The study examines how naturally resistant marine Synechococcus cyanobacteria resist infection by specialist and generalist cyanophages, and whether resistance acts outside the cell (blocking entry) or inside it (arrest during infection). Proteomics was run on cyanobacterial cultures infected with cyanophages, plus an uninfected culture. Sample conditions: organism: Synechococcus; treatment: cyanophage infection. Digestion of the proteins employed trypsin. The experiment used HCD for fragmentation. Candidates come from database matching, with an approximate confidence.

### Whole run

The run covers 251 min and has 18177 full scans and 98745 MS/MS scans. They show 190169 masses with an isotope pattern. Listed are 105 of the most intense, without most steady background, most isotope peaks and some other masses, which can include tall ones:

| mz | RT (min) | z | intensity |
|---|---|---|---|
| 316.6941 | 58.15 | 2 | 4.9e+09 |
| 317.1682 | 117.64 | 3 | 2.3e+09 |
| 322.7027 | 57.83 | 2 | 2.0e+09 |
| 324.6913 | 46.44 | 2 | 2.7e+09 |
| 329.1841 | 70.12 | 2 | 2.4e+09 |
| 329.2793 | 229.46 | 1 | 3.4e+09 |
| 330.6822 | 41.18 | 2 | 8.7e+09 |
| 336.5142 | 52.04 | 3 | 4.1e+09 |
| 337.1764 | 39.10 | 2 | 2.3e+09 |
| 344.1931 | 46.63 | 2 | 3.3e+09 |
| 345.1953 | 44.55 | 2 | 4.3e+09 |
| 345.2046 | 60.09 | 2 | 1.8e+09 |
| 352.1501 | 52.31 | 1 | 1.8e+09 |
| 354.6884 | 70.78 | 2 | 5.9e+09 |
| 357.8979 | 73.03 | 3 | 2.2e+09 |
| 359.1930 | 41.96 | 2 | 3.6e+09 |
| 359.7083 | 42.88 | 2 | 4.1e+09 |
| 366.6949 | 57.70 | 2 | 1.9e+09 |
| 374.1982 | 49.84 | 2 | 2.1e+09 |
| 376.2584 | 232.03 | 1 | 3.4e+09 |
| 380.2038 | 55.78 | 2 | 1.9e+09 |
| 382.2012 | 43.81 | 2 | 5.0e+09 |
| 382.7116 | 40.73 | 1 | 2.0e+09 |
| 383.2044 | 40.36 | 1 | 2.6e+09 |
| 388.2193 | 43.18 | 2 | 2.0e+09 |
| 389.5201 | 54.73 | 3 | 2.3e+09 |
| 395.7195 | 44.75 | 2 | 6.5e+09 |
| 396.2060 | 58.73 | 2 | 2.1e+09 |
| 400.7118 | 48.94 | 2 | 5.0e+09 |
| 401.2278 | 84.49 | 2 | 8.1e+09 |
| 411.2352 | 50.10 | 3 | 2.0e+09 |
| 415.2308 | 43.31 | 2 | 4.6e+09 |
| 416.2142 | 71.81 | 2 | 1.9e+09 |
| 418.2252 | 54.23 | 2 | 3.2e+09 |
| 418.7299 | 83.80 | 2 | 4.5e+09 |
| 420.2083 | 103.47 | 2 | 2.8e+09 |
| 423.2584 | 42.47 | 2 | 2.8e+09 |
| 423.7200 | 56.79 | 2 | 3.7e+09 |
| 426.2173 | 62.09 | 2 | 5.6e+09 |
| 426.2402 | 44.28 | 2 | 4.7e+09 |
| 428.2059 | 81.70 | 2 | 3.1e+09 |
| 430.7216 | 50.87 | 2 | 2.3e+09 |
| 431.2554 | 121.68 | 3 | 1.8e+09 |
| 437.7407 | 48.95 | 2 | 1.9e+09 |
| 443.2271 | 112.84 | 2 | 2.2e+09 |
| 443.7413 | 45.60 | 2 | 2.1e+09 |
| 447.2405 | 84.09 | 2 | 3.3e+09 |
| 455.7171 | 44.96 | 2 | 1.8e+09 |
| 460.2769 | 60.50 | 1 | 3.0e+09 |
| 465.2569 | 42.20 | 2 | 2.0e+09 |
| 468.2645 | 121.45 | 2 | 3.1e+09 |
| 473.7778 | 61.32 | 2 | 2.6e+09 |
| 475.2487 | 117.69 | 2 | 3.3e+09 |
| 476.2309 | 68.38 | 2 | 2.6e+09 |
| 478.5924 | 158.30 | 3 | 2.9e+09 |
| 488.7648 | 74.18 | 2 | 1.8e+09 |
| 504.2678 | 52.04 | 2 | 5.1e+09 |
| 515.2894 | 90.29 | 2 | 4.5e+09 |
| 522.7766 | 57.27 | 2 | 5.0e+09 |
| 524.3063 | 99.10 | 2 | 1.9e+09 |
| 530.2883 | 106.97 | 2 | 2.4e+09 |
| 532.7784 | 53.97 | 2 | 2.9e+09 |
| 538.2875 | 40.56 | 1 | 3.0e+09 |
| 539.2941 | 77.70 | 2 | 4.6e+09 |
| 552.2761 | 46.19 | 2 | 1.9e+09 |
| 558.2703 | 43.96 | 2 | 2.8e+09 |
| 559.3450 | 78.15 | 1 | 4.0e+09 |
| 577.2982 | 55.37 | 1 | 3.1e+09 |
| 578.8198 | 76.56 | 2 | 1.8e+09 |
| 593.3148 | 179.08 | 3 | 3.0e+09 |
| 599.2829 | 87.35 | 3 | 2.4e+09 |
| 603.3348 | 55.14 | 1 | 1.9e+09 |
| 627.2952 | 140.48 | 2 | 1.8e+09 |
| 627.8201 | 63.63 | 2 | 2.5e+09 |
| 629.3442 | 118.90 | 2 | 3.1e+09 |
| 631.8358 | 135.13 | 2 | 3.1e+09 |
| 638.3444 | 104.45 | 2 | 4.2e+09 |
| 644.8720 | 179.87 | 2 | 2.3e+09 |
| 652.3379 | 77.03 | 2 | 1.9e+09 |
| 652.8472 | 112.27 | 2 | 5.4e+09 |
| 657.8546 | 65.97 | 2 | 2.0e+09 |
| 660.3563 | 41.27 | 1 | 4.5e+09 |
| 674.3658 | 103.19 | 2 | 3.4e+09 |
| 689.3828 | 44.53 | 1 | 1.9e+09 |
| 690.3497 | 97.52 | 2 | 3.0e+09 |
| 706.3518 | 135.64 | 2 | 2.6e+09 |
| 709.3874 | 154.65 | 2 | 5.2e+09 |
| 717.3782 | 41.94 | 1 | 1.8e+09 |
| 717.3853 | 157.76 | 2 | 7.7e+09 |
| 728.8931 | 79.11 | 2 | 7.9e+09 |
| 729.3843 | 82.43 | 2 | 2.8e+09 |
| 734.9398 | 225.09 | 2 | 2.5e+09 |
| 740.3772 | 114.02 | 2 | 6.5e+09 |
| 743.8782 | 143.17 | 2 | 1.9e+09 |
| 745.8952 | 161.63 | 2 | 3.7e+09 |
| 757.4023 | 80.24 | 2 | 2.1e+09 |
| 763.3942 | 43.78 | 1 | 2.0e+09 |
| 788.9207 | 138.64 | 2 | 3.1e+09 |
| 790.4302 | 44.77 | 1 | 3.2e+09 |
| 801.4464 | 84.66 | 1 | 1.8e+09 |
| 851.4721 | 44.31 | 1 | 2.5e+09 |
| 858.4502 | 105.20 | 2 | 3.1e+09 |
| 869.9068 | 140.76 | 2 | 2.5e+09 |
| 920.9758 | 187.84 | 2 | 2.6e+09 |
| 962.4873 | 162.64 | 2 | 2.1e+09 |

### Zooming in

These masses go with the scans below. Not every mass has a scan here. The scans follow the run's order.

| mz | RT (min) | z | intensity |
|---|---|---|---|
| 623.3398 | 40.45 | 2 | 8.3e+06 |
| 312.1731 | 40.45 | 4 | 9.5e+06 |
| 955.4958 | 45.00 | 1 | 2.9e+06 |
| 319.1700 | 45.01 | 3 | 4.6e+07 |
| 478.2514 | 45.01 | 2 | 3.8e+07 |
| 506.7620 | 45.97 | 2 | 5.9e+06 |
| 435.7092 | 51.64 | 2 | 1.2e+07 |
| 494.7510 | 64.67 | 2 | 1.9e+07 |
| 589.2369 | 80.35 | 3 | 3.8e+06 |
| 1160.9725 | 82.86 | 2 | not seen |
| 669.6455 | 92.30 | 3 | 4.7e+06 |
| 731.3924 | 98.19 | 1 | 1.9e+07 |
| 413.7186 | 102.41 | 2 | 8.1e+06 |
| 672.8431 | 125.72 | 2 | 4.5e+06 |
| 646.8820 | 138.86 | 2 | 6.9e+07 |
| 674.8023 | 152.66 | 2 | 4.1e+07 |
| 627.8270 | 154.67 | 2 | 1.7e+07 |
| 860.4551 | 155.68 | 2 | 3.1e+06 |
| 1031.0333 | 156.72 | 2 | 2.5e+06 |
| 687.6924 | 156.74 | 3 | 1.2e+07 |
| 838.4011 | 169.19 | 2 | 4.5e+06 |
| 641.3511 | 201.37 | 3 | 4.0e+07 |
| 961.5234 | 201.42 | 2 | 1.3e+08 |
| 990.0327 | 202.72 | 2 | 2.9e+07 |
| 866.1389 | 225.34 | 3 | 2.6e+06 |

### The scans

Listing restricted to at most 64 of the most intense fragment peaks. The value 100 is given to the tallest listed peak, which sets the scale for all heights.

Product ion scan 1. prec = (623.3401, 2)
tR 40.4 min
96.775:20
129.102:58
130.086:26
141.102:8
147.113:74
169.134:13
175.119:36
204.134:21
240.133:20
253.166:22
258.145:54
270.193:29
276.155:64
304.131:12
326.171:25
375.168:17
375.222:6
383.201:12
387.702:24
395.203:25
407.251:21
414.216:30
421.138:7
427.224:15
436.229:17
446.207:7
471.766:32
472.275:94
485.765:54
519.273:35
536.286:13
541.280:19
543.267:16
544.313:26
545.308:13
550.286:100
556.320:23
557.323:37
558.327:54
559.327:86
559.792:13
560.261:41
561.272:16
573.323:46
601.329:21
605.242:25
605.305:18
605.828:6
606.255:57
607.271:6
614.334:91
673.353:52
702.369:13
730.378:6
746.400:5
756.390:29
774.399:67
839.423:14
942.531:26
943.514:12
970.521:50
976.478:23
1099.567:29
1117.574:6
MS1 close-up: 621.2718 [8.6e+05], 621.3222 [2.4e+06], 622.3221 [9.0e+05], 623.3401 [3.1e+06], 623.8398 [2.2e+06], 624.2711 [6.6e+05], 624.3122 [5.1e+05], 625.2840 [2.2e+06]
Top hit: IRHHETPVEK, probability 99%
Labelled peaks: y1-H2O (129.102); y1-NH3 (130.086); y1 (147.113); b2-NH3 (253.166); y2-H2O (258.145); b2 (270.193); y2 (276.155); internal-PVE (326.171); y3 (375.222); b6++ (387.702); b3 (407.251); b7-H2O++ (427.224); b7++ (436.229); y4 (472.275); b8++ (485.765); b9-H2O++ (541.280); b4 (544.313); b9++ (550.286); y5 (573.323); parent-H2O++ (614.334); b5 (673.353); y6 (702.369); a6 (746.400); b6-H2O (756.390); b6 (774.399); y7 (839.423); a8 (942.531); b8 (970.521); y8 (976.478); b9 (1099.567)

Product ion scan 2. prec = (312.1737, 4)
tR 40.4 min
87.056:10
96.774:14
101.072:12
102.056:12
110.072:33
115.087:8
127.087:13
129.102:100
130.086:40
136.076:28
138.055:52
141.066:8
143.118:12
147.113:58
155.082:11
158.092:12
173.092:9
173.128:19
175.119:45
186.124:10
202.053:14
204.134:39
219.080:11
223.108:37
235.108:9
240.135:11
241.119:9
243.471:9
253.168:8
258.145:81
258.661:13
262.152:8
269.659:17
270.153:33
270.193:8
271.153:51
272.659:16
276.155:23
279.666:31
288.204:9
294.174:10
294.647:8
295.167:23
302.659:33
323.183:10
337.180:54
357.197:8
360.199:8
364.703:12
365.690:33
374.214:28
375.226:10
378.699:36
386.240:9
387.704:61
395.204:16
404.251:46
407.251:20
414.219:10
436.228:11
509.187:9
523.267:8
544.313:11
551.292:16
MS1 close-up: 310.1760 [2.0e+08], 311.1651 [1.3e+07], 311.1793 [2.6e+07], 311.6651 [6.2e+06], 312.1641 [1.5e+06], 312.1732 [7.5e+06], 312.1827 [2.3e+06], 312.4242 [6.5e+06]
The same neutral mass as scan 1, at another charge and at about the same time. Recurring here: scan 1's b2, b3, b4, b6++, b7++, y1, y2 and y3.
Top hit: IRHHETPVEK, probability 99%
Labelled peaks: imm. E (102.056); imm. H (110.072); b2-NH3++ (127.087); y1-H2O (129.102); y1-NH3 (130.086); y1 (147.113); b2-NH3 (253.168); y2-H2O (258.145); b2 (270.193); b4++ (272.659); y2 (276.155); b5++ (337.180); y3 (375.226); b6-H2O++ (378.699); b6++ (387.704); b3 (407.251); b7++ (436.228); b4 (544.313)

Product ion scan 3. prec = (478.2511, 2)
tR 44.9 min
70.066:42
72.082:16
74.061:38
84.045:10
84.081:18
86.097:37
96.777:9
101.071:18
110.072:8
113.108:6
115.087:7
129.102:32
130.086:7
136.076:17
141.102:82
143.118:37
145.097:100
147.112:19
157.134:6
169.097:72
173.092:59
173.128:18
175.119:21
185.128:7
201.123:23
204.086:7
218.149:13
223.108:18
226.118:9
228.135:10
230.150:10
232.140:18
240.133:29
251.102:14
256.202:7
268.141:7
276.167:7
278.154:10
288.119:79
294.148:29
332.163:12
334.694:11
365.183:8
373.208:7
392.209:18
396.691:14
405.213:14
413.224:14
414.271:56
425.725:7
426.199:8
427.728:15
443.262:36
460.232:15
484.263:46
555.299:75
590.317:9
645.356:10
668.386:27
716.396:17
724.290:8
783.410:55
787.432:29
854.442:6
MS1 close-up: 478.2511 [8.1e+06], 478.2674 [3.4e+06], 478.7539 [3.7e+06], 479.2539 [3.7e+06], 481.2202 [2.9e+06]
Top hit: TADLAAHTR, probability 99%
Labelled peaks: a1 (74.061); imm. L/I (86.097); imm. H (110.072); a2 (145.097); internal-LA-CO (157.134); b2 (173.092); y1 (175.119); internal-LA (185.128); y2 (276.167); y5++ (278.154); b3 (288.119); y6++ (334.694); y7++ (392.209); y3 (413.224); y8++ (427.728); y4 (484.263); y5 (555.299); y6 (668.386); y7 (783.410); y8 (854.442)

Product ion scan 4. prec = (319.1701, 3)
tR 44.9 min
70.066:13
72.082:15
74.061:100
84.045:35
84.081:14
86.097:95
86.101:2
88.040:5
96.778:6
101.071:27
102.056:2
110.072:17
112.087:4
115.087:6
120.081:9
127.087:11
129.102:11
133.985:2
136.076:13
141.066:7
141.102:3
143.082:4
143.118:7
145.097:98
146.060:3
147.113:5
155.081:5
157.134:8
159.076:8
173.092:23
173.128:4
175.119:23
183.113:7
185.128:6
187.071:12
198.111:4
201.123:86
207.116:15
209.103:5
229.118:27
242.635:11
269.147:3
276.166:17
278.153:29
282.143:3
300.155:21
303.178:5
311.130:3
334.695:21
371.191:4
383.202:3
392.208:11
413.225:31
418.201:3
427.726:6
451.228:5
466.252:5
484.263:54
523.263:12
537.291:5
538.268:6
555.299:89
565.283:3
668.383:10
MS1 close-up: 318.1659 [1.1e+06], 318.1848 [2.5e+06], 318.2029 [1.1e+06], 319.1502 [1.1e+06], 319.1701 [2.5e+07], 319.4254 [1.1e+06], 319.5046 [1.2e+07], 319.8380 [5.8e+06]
Same neutral mass as scan 3, at another charge and at about the same time. Recurring here: that scan's y3, y4, y5, y5++, y6, y6++, y7++ and y8++.
Top hit: TADLAAHTR, probability 99%
Labelled peaks: a1 (74.061); imm. L/I (86.097); imm. D (88.040); imm. H (110.072); imm. R-NH3 (112.087); internal-AA-CO (115.087); internal-AA (143.082); a2 (145.097); b2-H2O (155.081); internal-LA-CO (157.134); internal-AD-CO (159.076); b2 (173.092); y1 (175.119); internal-LA (185.128); internal-AD (187.071); y3-H2O++ (198.111); internal-DL-CO (201.123); y3++ (207.116); internal-AH (209.103); internal-DL (229.118); y4++ (242.635); y5-H2O++ (269.147); y2 (276.166); y5++ (278.153); internal-ADL (300.155); y6++ (334.695); internal-ADLA (371.191); y7-H2O++ (383.202); y7++ (392.208); y3 (413.225); y8++ (427.726); y4-H2O (466.252); y4 (484.263); y5-H2O (537.291); y5-NH3 (538.268); y5 (555.299); y6 (668.383)

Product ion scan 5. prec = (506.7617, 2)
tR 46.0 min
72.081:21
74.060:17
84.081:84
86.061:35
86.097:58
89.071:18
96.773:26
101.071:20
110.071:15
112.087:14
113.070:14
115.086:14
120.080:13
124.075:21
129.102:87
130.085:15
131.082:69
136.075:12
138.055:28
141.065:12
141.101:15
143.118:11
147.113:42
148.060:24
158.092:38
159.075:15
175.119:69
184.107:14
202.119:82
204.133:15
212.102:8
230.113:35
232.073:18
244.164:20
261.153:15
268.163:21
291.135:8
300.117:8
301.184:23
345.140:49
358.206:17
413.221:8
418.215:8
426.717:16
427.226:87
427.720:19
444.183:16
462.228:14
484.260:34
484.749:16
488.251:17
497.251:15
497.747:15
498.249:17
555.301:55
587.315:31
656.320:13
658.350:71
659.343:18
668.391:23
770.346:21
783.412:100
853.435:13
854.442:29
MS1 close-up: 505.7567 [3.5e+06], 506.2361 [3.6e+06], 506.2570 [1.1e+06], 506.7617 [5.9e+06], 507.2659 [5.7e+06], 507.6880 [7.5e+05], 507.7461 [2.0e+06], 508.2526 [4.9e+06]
Compared with scan 4, this peptide measures about 57.02 Da heavier. Shared peaks include that scan's y1, y3, y4, y5, y6 and y8++. Moved by the same mass: that scan's b2 to 230.113.
Top hit: (cam)-TADLAAHTR, probability 85%
Labelled peaks: imm. T (74.060); imm. L/I (86.097); imm. H (110.071); imm. R-NH3 (112.087); a1 (131.082); y1-NH3 (158.092); b1 (159.075); y1 (175.119); a2 (202.119); b2-H2O (212.102); b2 (230.113); b3 (345.140); y3 (413.221); y8++ (427.720); y4 (484.260); parent-H2O++ (497.747); parent-NH3++ (498.249); y5 (555.301); y6 (668.391); y7 (783.412); y8 (854.442)

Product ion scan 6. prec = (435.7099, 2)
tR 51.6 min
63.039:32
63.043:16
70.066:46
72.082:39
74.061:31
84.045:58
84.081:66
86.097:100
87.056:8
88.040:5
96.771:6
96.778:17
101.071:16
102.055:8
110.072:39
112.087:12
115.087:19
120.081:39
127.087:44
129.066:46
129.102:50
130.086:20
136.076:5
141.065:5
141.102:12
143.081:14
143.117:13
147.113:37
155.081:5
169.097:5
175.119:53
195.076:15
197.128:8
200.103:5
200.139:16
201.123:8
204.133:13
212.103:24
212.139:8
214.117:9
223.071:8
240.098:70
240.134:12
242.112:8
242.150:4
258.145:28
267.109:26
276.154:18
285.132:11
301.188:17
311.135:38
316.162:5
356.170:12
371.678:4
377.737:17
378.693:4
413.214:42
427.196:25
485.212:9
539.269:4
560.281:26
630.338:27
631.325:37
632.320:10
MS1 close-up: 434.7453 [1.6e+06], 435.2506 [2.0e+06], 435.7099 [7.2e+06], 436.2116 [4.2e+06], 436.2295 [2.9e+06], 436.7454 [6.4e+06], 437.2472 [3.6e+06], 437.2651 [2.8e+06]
Top hit: (pyro)-QQAFHEK, probability 99%
Labelled peaks: a1 (84.045); imm. K-NH3 (84.081); imm. Q (101.071); imm. E (102.055); imm. H (110.072); imm. F (120.081); y1-H2O (129.102); y1-NH3 (130.086); y1 (147.113); a2 (212.103); b2-NH3 (223.071); b2 (240.098); y2-H2O (258.145); y2 (276.154); b3 (311.135); y5++ (316.162); internal-AFH (356.170); y6-NH3++ (371.678); y3 (413.214); parent-NH3++ (427.196); internal-AFHE (485.212); y4 (560.281); y5 (631.325)

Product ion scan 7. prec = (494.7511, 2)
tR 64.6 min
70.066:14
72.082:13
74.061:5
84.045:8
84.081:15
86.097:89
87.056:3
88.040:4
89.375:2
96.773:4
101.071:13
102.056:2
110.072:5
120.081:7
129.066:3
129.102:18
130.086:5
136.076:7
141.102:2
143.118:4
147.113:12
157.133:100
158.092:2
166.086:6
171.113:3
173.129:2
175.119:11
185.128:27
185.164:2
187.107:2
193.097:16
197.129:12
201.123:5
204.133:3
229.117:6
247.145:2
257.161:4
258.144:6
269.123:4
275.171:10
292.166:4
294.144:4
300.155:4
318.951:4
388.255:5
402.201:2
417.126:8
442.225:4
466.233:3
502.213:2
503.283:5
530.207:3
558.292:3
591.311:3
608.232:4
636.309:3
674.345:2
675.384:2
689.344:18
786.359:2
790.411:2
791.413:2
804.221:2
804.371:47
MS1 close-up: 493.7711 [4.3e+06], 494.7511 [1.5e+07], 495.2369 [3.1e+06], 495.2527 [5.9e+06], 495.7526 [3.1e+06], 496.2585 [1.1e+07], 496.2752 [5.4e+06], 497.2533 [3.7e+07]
Top hit: ALDGEDIQK, probability 99%
Labelled peaks: imm. E-H2O (84.045); imm. K-NH3 (84.081); imm. L/I (86.097); imm. D (88.040); imm. Q (101.071); imm. E (102.056); y1-H2O (129.102); y1-NH3 (130.086); y1 (147.113); a2 (157.133); b2 (185.128); internal-LD-CO (201.123); internal-LD (229.117); y2-H2O (257.161); y2-NH3 (258.144); y2 (275.171); b3 (300.155); y3 (388.255); internal-DGED (417.126); y4 (503.283); y6 (689.344); y7-H2O (786.359); y7 (804.371)

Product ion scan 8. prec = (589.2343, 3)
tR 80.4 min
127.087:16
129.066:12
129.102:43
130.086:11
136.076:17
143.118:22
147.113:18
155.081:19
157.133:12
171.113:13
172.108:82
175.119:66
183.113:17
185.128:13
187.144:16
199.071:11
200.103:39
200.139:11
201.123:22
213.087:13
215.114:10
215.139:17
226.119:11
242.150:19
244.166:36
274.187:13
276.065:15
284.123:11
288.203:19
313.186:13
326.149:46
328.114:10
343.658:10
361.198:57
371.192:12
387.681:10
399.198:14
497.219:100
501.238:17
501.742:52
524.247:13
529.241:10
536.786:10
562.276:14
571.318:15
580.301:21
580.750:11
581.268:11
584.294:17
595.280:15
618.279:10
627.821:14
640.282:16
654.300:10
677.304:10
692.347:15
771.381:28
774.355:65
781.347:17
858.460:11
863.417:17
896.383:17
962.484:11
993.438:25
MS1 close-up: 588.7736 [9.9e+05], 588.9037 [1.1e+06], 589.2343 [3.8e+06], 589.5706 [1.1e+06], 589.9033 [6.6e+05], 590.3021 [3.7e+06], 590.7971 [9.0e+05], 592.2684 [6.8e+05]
Top hit: no confident match

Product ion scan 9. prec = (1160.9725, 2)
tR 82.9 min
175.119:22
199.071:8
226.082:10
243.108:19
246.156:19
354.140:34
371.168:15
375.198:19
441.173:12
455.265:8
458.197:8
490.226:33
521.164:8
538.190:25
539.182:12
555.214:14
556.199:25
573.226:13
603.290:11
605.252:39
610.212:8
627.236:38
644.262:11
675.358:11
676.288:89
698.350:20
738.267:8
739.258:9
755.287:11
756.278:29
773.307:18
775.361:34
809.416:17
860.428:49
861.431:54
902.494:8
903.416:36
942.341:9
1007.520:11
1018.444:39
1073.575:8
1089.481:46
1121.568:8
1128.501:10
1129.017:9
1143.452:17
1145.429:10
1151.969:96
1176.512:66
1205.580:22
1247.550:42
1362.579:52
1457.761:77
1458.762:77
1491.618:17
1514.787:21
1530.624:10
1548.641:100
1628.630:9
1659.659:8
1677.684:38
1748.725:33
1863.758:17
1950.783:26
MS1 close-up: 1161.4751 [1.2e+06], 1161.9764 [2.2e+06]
Top hit: QNQSDAEGEDASADQVADDEAR, probability 99%
Labelled peaks: y1 (175.119); b2-NH3 (226.082); b2 (243.108); y2 (246.156); b3-NH3 (354.140); b3 (371.168); y3 (375.198); b4-NH3 (441.173); b4 (458.197); y4 (490.226); b5-H2O (555.214); b5-NH3 (556.199); b5 (573.226); y5 (605.252); b6-NH3 (627.236); b6 (644.262); y6 (676.288); b7-NH3 (756.278); b7 (773.307); y7 (775.361); y8 (903.416); b9-NH3 (942.341); y9 (1018.444); y10 (1089.481); b11 (1145.429); parent-H2O++ (1151.969); y11 (1176.512); y12 (1247.550); y13 (1362.579); y14 (1491.618); y15-H2O (1530.624); y15 (1548.641); b16-NH3 (1628.630); y16-H2O (1659.659); y16 (1677.684); y17 (1748.725); y18 (1863.758); y19 (1950.783)

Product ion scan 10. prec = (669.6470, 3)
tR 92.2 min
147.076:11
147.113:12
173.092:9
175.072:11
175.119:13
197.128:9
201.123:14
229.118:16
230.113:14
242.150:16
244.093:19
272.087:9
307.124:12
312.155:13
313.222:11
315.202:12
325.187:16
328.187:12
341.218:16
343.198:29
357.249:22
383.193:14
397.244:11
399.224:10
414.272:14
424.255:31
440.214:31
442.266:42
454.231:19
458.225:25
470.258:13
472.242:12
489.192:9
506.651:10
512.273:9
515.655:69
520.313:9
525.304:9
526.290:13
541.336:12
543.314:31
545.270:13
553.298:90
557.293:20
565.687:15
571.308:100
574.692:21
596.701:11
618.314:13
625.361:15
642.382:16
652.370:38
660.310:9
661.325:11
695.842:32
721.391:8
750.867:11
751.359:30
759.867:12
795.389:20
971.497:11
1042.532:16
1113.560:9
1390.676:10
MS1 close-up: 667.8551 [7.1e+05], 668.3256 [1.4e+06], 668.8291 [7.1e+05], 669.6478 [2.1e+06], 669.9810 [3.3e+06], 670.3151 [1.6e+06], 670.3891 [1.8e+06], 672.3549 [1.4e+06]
Top hit: SSDQAQGGYAAANHEYPLK, probability 99%
Labelled peaks: a2 (147.076); y1 (147.113); b2 (175.072); b3-H2O (272.087); y3 (357.249); b5 (489.192); y4 (520.313); y10++ (557.293); y13++ (695.842); y14-H2O++ (750.867); y14-NH3++ (751.359); y14++ (759.867); y15++ (795.389); y8 (971.497); y9 (1042.532); y10 (1113.560); y13 (1390.676)

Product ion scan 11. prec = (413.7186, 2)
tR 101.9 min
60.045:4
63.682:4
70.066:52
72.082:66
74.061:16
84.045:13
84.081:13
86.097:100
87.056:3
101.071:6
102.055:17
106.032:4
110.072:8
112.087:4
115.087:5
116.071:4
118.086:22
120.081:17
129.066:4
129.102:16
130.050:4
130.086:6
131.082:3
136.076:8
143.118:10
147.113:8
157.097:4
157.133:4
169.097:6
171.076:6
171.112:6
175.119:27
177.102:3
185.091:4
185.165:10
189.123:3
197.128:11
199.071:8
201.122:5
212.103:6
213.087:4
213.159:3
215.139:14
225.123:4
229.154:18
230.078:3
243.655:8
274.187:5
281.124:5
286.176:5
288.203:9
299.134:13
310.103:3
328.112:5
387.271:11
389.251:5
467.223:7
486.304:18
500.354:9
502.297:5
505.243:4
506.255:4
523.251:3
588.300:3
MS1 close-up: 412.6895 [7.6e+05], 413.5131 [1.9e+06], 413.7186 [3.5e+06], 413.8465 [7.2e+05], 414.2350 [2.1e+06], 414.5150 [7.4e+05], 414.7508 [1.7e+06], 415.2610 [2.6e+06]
Top hit: ELPNSPAV, probability 85%
Labelled peaks: imm. S (60.045); imm. P (70.066); imm. V (72.082); imm. E-H2O (84.045); imm. L/I (86.097); imm. N (87.056); a1 (102.055); y1 (118.086); internal-SP-CO (157.097); internal-PA (169.097); y2-H2O (171.112); internal-SP (185.091); y2 (189.123); internal-PN (212.103); a2 (215.139); b2-H2O (225.123); internal-PNS-H2O (281.124); y3 (286.176); internal-PNS (299.134); internal-PNSPA (467.223); b5-H2O (523.251)

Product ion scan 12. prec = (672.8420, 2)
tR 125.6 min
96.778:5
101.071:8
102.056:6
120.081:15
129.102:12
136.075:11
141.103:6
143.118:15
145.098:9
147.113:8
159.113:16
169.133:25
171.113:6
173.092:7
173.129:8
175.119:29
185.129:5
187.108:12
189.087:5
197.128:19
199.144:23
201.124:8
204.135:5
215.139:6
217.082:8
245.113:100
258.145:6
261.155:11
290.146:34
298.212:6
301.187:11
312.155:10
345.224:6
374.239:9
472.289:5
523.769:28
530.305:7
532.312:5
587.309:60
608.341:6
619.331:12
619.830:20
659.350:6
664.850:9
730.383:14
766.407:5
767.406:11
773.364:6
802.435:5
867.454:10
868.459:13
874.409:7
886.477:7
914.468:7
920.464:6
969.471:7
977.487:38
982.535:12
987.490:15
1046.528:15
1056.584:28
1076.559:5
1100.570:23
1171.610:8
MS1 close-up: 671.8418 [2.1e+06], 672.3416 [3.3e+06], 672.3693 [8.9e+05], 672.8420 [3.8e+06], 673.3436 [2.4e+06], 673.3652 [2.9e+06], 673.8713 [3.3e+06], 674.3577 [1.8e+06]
Top hit: SVAYTNHTLLPE, probability 99%
Labelled peaks: imm. E (102.056); imm. Y (136.075); a2 (159.113); b2 (187.108); y2 (245.113); b3 (258.145); b7 (773.364); b8 (874.409); b9-H2O (969.471); b9 (987.490); b10 (1100.570)

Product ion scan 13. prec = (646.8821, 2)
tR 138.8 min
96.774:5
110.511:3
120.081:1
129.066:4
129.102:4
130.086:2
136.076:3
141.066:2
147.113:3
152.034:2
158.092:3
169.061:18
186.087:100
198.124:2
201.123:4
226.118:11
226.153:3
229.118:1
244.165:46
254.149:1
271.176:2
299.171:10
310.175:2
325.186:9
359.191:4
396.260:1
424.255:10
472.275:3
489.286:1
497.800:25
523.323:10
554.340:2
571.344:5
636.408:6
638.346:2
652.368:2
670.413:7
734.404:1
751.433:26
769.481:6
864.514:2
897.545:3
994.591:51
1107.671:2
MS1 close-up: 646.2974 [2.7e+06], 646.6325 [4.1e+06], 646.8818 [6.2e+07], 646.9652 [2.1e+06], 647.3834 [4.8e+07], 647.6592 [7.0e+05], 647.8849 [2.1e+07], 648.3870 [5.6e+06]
Top hit: GQIPQVVVIDPK, probability 99%
Labelled peaks: y1-H2O (129.102); y1-NH3 (130.086); y1 (147.113); a2 (158.092); b2-NH3 (169.061); b2 (186.087); internal-PQ-CO (198.124); internal-ID-CO (201.123); internal-PQ (226.118); y2-H2O (226.153); internal-ID (229.118); y2 (244.165); a3 (271.176); b3 (299.171); internal-PQV (325.186); y3 (359.191); internal-PQVV (424.255); y4 (472.275); y9-NH3++ (489.286); y9++ (497.800); internal-PQVVV (523.323); y10++ (554.340); y5 (571.344); internal-PQVVVI (636.408); y6 (670.413); y7 (769.481); y8 (897.545); y9 (994.591); y10 (1107.671)

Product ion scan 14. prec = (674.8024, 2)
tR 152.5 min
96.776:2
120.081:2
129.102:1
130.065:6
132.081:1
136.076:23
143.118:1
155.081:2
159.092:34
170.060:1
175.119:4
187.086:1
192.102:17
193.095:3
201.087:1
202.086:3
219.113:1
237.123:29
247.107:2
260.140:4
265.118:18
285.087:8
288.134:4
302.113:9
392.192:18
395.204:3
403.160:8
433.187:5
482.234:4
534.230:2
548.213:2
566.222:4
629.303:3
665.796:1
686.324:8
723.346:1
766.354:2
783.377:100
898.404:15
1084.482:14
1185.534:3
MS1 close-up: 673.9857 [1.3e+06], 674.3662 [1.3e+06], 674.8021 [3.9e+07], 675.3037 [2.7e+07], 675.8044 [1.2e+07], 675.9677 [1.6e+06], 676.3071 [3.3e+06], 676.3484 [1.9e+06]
Top hit: YTWDPGFSGYR, probability 99%
Labelled peaks: imm. F (120.081); imm. Y (136.076); internal-PG (155.081); imm. W (159.092); y1 (175.119); a2 (237.123); b2-H2O (247.107); internal-TW-CO (260.140); b2 (265.118); internal-TW (288.134); internal-WD (302.113); y7++ (392.192); y3 (395.204); internal-TWD (403.160); b3-H2O (433.187); y4 (482.234); y9-NH3++ (534.230); b4-H2O (548.213); b4 (566.222); y5 (629.303); parent-H2O++ (665.796); y6 (686.324); y7-NH3 (766.354); y7 (783.377); y8 (898.404); y9 (1084.482); y10 (1185.534)

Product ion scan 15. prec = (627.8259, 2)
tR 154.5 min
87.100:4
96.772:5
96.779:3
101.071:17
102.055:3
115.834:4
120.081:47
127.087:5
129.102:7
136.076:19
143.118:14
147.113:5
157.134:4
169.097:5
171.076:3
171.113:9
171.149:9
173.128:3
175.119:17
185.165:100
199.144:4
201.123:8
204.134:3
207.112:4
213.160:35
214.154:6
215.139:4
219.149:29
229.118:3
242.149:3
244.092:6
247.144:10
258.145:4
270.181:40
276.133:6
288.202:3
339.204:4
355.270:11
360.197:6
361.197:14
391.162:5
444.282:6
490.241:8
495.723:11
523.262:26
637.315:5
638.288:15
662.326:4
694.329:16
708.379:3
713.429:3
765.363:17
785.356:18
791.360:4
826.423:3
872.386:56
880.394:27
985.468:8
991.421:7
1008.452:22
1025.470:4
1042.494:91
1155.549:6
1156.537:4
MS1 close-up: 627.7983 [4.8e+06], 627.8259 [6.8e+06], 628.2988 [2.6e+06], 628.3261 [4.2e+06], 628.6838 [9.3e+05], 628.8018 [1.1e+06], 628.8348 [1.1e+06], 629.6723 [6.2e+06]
Top hit: VIGLSFDYGQR, probability 99%
Labelled peaks: imm. Q (101.071); imm. F (120.081); imm. Y (136.076); internal-IG-CO (143.118); internal-IG (171.113); internal-LS-CO (173.128); y1 (175.119); a2 (185.165); internal-LS (201.123); b2 (213.160); internal-GLS (258.145); b3 (270.181); y3 (360.197); y4 (523.262); y5 (638.288); y6 (785.356); y7 (872.386); y8 (985.468); y9-NH3 (1025.470); y9 (1042.494)
Apparently also in the isolation window: VFQDAGFEWR, charge 2, m/z 627.80; its peaks: b2 (247.144); y2 (361.197); y3 (490.241); y5 (694.329); y6 (765.363); y7 (880.394); y8 (1008.452)

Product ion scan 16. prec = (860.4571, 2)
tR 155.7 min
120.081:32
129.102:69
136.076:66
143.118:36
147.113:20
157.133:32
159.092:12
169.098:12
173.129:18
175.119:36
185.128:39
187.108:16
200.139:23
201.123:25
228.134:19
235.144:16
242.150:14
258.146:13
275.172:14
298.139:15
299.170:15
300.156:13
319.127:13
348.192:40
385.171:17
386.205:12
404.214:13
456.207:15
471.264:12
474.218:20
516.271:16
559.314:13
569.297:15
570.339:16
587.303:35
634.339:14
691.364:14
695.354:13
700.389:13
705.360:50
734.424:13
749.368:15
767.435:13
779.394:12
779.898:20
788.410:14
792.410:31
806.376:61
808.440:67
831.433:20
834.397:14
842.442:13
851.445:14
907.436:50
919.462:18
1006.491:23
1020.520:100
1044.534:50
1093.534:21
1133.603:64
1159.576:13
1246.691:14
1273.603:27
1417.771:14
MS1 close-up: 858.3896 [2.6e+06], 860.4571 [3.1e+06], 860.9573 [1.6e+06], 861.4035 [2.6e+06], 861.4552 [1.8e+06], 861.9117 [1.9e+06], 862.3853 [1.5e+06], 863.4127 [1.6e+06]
Top hit: LASDSLILDTSSIEQK, probability 99%
Labelled peaks: y1-H2O (129.102); y1 (147.113); a2 (157.133); b2 (185.128); y2-NH3 (258.146); y2 (275.172); y3-H2O (386.205); y3 (404.214); b5-H2O (456.207); b5 (474.218); b6-H2O (569.297); b6 (587.303); y6 (691.364); b7 (700.389); y7 (792.410); parent-H2O++ (851.445); y8 (907.436); y9 (1020.520); y10 (1133.603); y11 (1246.691)

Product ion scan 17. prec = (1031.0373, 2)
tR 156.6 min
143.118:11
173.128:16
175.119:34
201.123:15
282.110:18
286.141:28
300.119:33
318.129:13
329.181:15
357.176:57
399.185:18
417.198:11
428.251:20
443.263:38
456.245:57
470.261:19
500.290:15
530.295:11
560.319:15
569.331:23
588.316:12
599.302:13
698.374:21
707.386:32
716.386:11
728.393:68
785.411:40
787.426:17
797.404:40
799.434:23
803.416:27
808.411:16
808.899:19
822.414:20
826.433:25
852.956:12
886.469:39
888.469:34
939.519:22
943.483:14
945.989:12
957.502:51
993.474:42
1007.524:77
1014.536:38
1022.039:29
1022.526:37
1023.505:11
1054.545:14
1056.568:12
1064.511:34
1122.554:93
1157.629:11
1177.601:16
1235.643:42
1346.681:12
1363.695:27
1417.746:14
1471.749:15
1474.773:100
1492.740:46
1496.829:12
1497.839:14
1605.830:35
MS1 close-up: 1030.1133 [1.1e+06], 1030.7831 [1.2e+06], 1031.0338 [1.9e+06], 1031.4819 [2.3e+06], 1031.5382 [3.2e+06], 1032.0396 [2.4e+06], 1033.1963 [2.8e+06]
Top hit: VADAVIEQLN(deam)GKDFGGSALR, probability 99%
Labelled peaks: a2 (143.118); y1 (175.119); b3 (286.141); a4 (329.181); b4 (357.176); a5 (428.251); b5 (456.245); internal-VIEQ (470.261); y6 (560.319); b6 (569.331); b7 (698.374); y7 (707.386); y15++ (803.416); b16++ (808.411); y8 (822.414); b8 (826.433); y16++ (852.956); y17++ (888.469); b9 (939.519); y18++ (945.989); y10 (1007.524); parent-H2O++ (1022.039); parent-NH3++ (1022.526); b10 (1054.545); y11 (1122.554); y12 (1235.643); y13-NH3 (1346.681); y13 (1363.695); y14 (1492.740); y15 (1605.830)

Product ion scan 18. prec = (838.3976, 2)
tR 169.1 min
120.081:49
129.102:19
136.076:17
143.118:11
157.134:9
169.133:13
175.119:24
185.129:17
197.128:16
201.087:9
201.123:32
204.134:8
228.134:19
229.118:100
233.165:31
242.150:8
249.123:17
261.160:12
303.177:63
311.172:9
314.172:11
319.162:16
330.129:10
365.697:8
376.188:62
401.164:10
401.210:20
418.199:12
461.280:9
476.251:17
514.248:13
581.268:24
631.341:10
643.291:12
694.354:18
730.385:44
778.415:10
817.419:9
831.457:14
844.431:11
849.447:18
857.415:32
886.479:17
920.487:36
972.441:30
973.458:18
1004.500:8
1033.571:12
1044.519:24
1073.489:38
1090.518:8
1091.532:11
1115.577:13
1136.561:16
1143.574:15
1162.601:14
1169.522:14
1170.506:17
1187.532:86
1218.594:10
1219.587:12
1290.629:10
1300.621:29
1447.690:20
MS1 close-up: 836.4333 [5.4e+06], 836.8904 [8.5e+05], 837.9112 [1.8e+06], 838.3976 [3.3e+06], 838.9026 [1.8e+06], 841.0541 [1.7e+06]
Top hit: VEFINTDYLYDQR, probability 90%
Labelled peaks: imm. F (120.081); imm. Y (136.076); y1 (175.119); a2 (201.123); internal-IN (228.134); b2 (229.118); internal-FI-CO (233.165); internal-FI (261.160); y2 (303.177); b3 (376.188); internal-FINT (476.251); y4 (581.268); y5 (694.354); y6 (857.415); y7 (972.441); y8 (1073.489); y9-H2O (1169.522); y9-NH3 (1170.506); y9 (1187.532); y10 (1300.621); y11 (1447.690)

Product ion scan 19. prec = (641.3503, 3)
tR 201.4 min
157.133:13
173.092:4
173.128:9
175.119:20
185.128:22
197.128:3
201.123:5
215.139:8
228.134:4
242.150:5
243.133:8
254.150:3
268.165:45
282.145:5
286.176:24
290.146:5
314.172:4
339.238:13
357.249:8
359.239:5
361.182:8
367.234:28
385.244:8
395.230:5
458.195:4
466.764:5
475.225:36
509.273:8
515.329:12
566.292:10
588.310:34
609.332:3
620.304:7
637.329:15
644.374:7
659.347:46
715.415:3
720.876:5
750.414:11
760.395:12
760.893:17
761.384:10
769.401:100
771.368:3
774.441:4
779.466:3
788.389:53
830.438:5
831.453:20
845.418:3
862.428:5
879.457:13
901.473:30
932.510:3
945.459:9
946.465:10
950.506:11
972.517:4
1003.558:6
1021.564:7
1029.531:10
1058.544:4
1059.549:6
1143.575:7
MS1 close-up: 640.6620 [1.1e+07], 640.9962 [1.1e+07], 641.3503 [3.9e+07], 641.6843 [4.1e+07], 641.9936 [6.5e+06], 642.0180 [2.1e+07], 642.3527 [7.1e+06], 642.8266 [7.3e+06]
Top hit: IATVPPSLNGALEALNADR, probability 99%
Labelled peaks: a2 (157.133); internal-AT (173.092); internal-TV-CO (173.128); y1 (175.119); b2 (185.128); internal-VP (197.128); internal-TV (201.123); internal-LN (228.134); internal-GAL (242.150); b3-H2O (268.165); internal-PPS (282.145); b3 (286.176); y2 (290.146); a4 (357.249); y3 (361.182); b4-H2O (367.234); b4 (385.244); internal-TVPP (395.230); y4-NH3 (458.195); y4 (475.225); internal-PPSLN (509.273); internal-PPSLNG (566.292); y5 (588.310); y6 (659.347); y14++ (720.876); y15-H2O++ (760.395); y15-NH3++ (760.893); y15++ (769.401); y7-NH3 (771.368); b8 (779.466); y7 (788.389); y8 (901.473); y9 (972.517); b11-H2O (1003.558); b11 (1021.564); y10 (1029.531); y11 (1143.575)
Apparently also in the isolation window: EIATAYNVLDDAEGVALR, charge 3, m/z 640.66; its peaks: b2 (243.133); b3 (314.172); y3 (359.239); y5 (515.329); y6 (644.374); y8 (830.438); b8 (862.428); y9 (945.459); y10 (1058.544)

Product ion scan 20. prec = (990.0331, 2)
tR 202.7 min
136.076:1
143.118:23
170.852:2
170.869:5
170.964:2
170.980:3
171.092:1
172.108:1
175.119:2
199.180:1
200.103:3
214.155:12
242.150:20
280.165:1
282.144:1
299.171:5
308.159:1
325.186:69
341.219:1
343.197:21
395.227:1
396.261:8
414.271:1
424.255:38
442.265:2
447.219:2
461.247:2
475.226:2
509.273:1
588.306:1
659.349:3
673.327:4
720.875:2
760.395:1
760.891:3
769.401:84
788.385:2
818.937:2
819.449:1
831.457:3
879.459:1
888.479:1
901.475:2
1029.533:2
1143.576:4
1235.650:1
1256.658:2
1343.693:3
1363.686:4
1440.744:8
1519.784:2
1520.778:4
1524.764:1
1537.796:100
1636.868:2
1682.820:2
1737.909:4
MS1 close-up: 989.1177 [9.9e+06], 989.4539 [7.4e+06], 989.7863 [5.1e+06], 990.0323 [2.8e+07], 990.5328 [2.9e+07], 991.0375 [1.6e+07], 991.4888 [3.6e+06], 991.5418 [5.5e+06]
Compared with scan 19, this peptide measures about 57.02 Da heavier. Recurring here: that scan's y5, y6, y7, y8, y10, y11, y14++ and y15++. Moved by the same mass: that scan's b2 to 242.150, b3 to 343.197, b4 to 442.265.
Top hit: (cam)-IATVPPSLNGALEALNADR, probability 70%
Labelled peaks: a1 (143.118); y1 (175.119); a2 (214.155); b2 (242.150); internal-PPS (282.144); internal-ALN (299.171); b3-H2O (325.186); b3 (343.197); internal-TVPP (395.227); a4 (414.271); b4-H2O (424.255); b4 (442.265); y4 (475.226); internal-PPSLN (509.273); y5 (588.306); y6 (659.349); y14++ (720.875); y15-H2O++ (760.395); y15-NH3++ (760.891); y15++ (769.401); y7 (788.385); y16++ (818.937); y8 (901.475); y10 (1029.533); y11 (1143.576); y12 (1256.658); y13 (1343.693); y14 (1440.744); y15-H2O (1519.784); y15-NH3 (1520.778); y15 (1537.796); y16 (1636.868); y17 (1737.909)

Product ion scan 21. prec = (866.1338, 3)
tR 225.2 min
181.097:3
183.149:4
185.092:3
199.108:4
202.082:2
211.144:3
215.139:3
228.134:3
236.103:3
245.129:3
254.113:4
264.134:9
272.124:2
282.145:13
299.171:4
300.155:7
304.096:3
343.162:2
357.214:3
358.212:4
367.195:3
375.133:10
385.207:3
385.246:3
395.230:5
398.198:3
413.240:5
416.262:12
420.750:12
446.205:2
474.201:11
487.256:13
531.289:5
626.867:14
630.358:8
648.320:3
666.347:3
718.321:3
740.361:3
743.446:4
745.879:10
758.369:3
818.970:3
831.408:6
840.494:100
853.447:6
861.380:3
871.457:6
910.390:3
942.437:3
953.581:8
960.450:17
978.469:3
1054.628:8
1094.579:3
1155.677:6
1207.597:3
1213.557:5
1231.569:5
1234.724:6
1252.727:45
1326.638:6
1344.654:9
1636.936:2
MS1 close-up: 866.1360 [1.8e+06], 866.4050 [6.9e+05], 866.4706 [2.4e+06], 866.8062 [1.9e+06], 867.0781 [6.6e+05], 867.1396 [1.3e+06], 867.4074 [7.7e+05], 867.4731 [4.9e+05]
Top hit: VDMGAPFLEPSSIPTTLPLVDGLAR, probability 90%
Labelled peaks: internal-PT-H2O (181.097); internal-IP-CO (183.149); internal-PS (185.092); internal-PT (199.108); internal-IP (211.144); internal-TL (215.139); internal-PF (245.129); internal-PSS-H2O (254.113); internal-PSS (272.124); internal-PTT-H2O (282.145); internal-PTT (300.155); internal-DMG (304.096); internal-PFL (358.212); internal-DMGA (375.133); internal-PSSI (385.207); internal-IPTT (413.240); y4 (416.262); y8++ (420.750); a5 (446.205); b5 (474.201); internal-PFLE (487.256); y5 (531.289); y12++ (626.867); y6 (630.358); b7 (718.321); y7 (743.446); y16++ (818.970); b8 (831.408); y8 (840.494); b9-H2O (942.437); y9 (953.581); b9 (960.450); y10 (1054.628); y11 (1155.677); b12-H2O (1213.557); b12 (1231.569); y12-H2O (1234.724); y12 (1252.727); b13-H2O (1326.638); b13 (1344.654); y16 (1636.936)

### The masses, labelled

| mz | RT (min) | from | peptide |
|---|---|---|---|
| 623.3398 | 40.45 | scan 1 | IRHHETPVEK |
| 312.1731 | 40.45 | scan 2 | IRHHETPVEK |
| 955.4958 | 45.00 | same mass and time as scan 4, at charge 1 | TADLAAHTR |
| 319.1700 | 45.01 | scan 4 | TADLAAHTR |
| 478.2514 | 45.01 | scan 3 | TADLAAHTR |
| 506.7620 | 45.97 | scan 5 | (cam)-TADLAAHTR |
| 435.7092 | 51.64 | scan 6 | (pyro)-QQAFHEK |
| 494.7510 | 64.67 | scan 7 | ALDGEDIQK |
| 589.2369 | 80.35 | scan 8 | not assigned |
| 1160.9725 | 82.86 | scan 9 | QNQSDAEGEDASADQVADDEAR |
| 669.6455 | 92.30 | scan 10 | SSDQAQGGYAAANHEYPLK |
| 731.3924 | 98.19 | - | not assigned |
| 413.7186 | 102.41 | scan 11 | ELPNSPAV |
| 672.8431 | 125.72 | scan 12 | SVAYTNHTLLPE |
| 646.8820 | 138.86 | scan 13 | GQIPQVVVIDPK |
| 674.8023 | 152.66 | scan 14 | YTWDPGFSGYR |
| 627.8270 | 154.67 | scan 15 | VIGLSFDYGQR |
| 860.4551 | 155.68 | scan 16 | LASDSLILDTSSIEQK |
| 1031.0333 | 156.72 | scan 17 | VADAVIEQLN(deam)GKDFGGSALR |
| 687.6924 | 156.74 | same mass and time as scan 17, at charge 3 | VADAVIEQLN(deam)GKDFGGSALR |
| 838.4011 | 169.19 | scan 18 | VEFINTDYLYDQR |
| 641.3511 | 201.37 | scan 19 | IATVPPSLNGALEALNADR |
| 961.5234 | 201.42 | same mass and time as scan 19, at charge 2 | IATVPPSLNGALEALNADR |
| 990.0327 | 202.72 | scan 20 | (cam)-IATVPPSLNGALEALNADR (uncertain) |
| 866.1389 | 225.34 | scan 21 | VDMGAPFLEPSSIPTTLPLVDGLAR |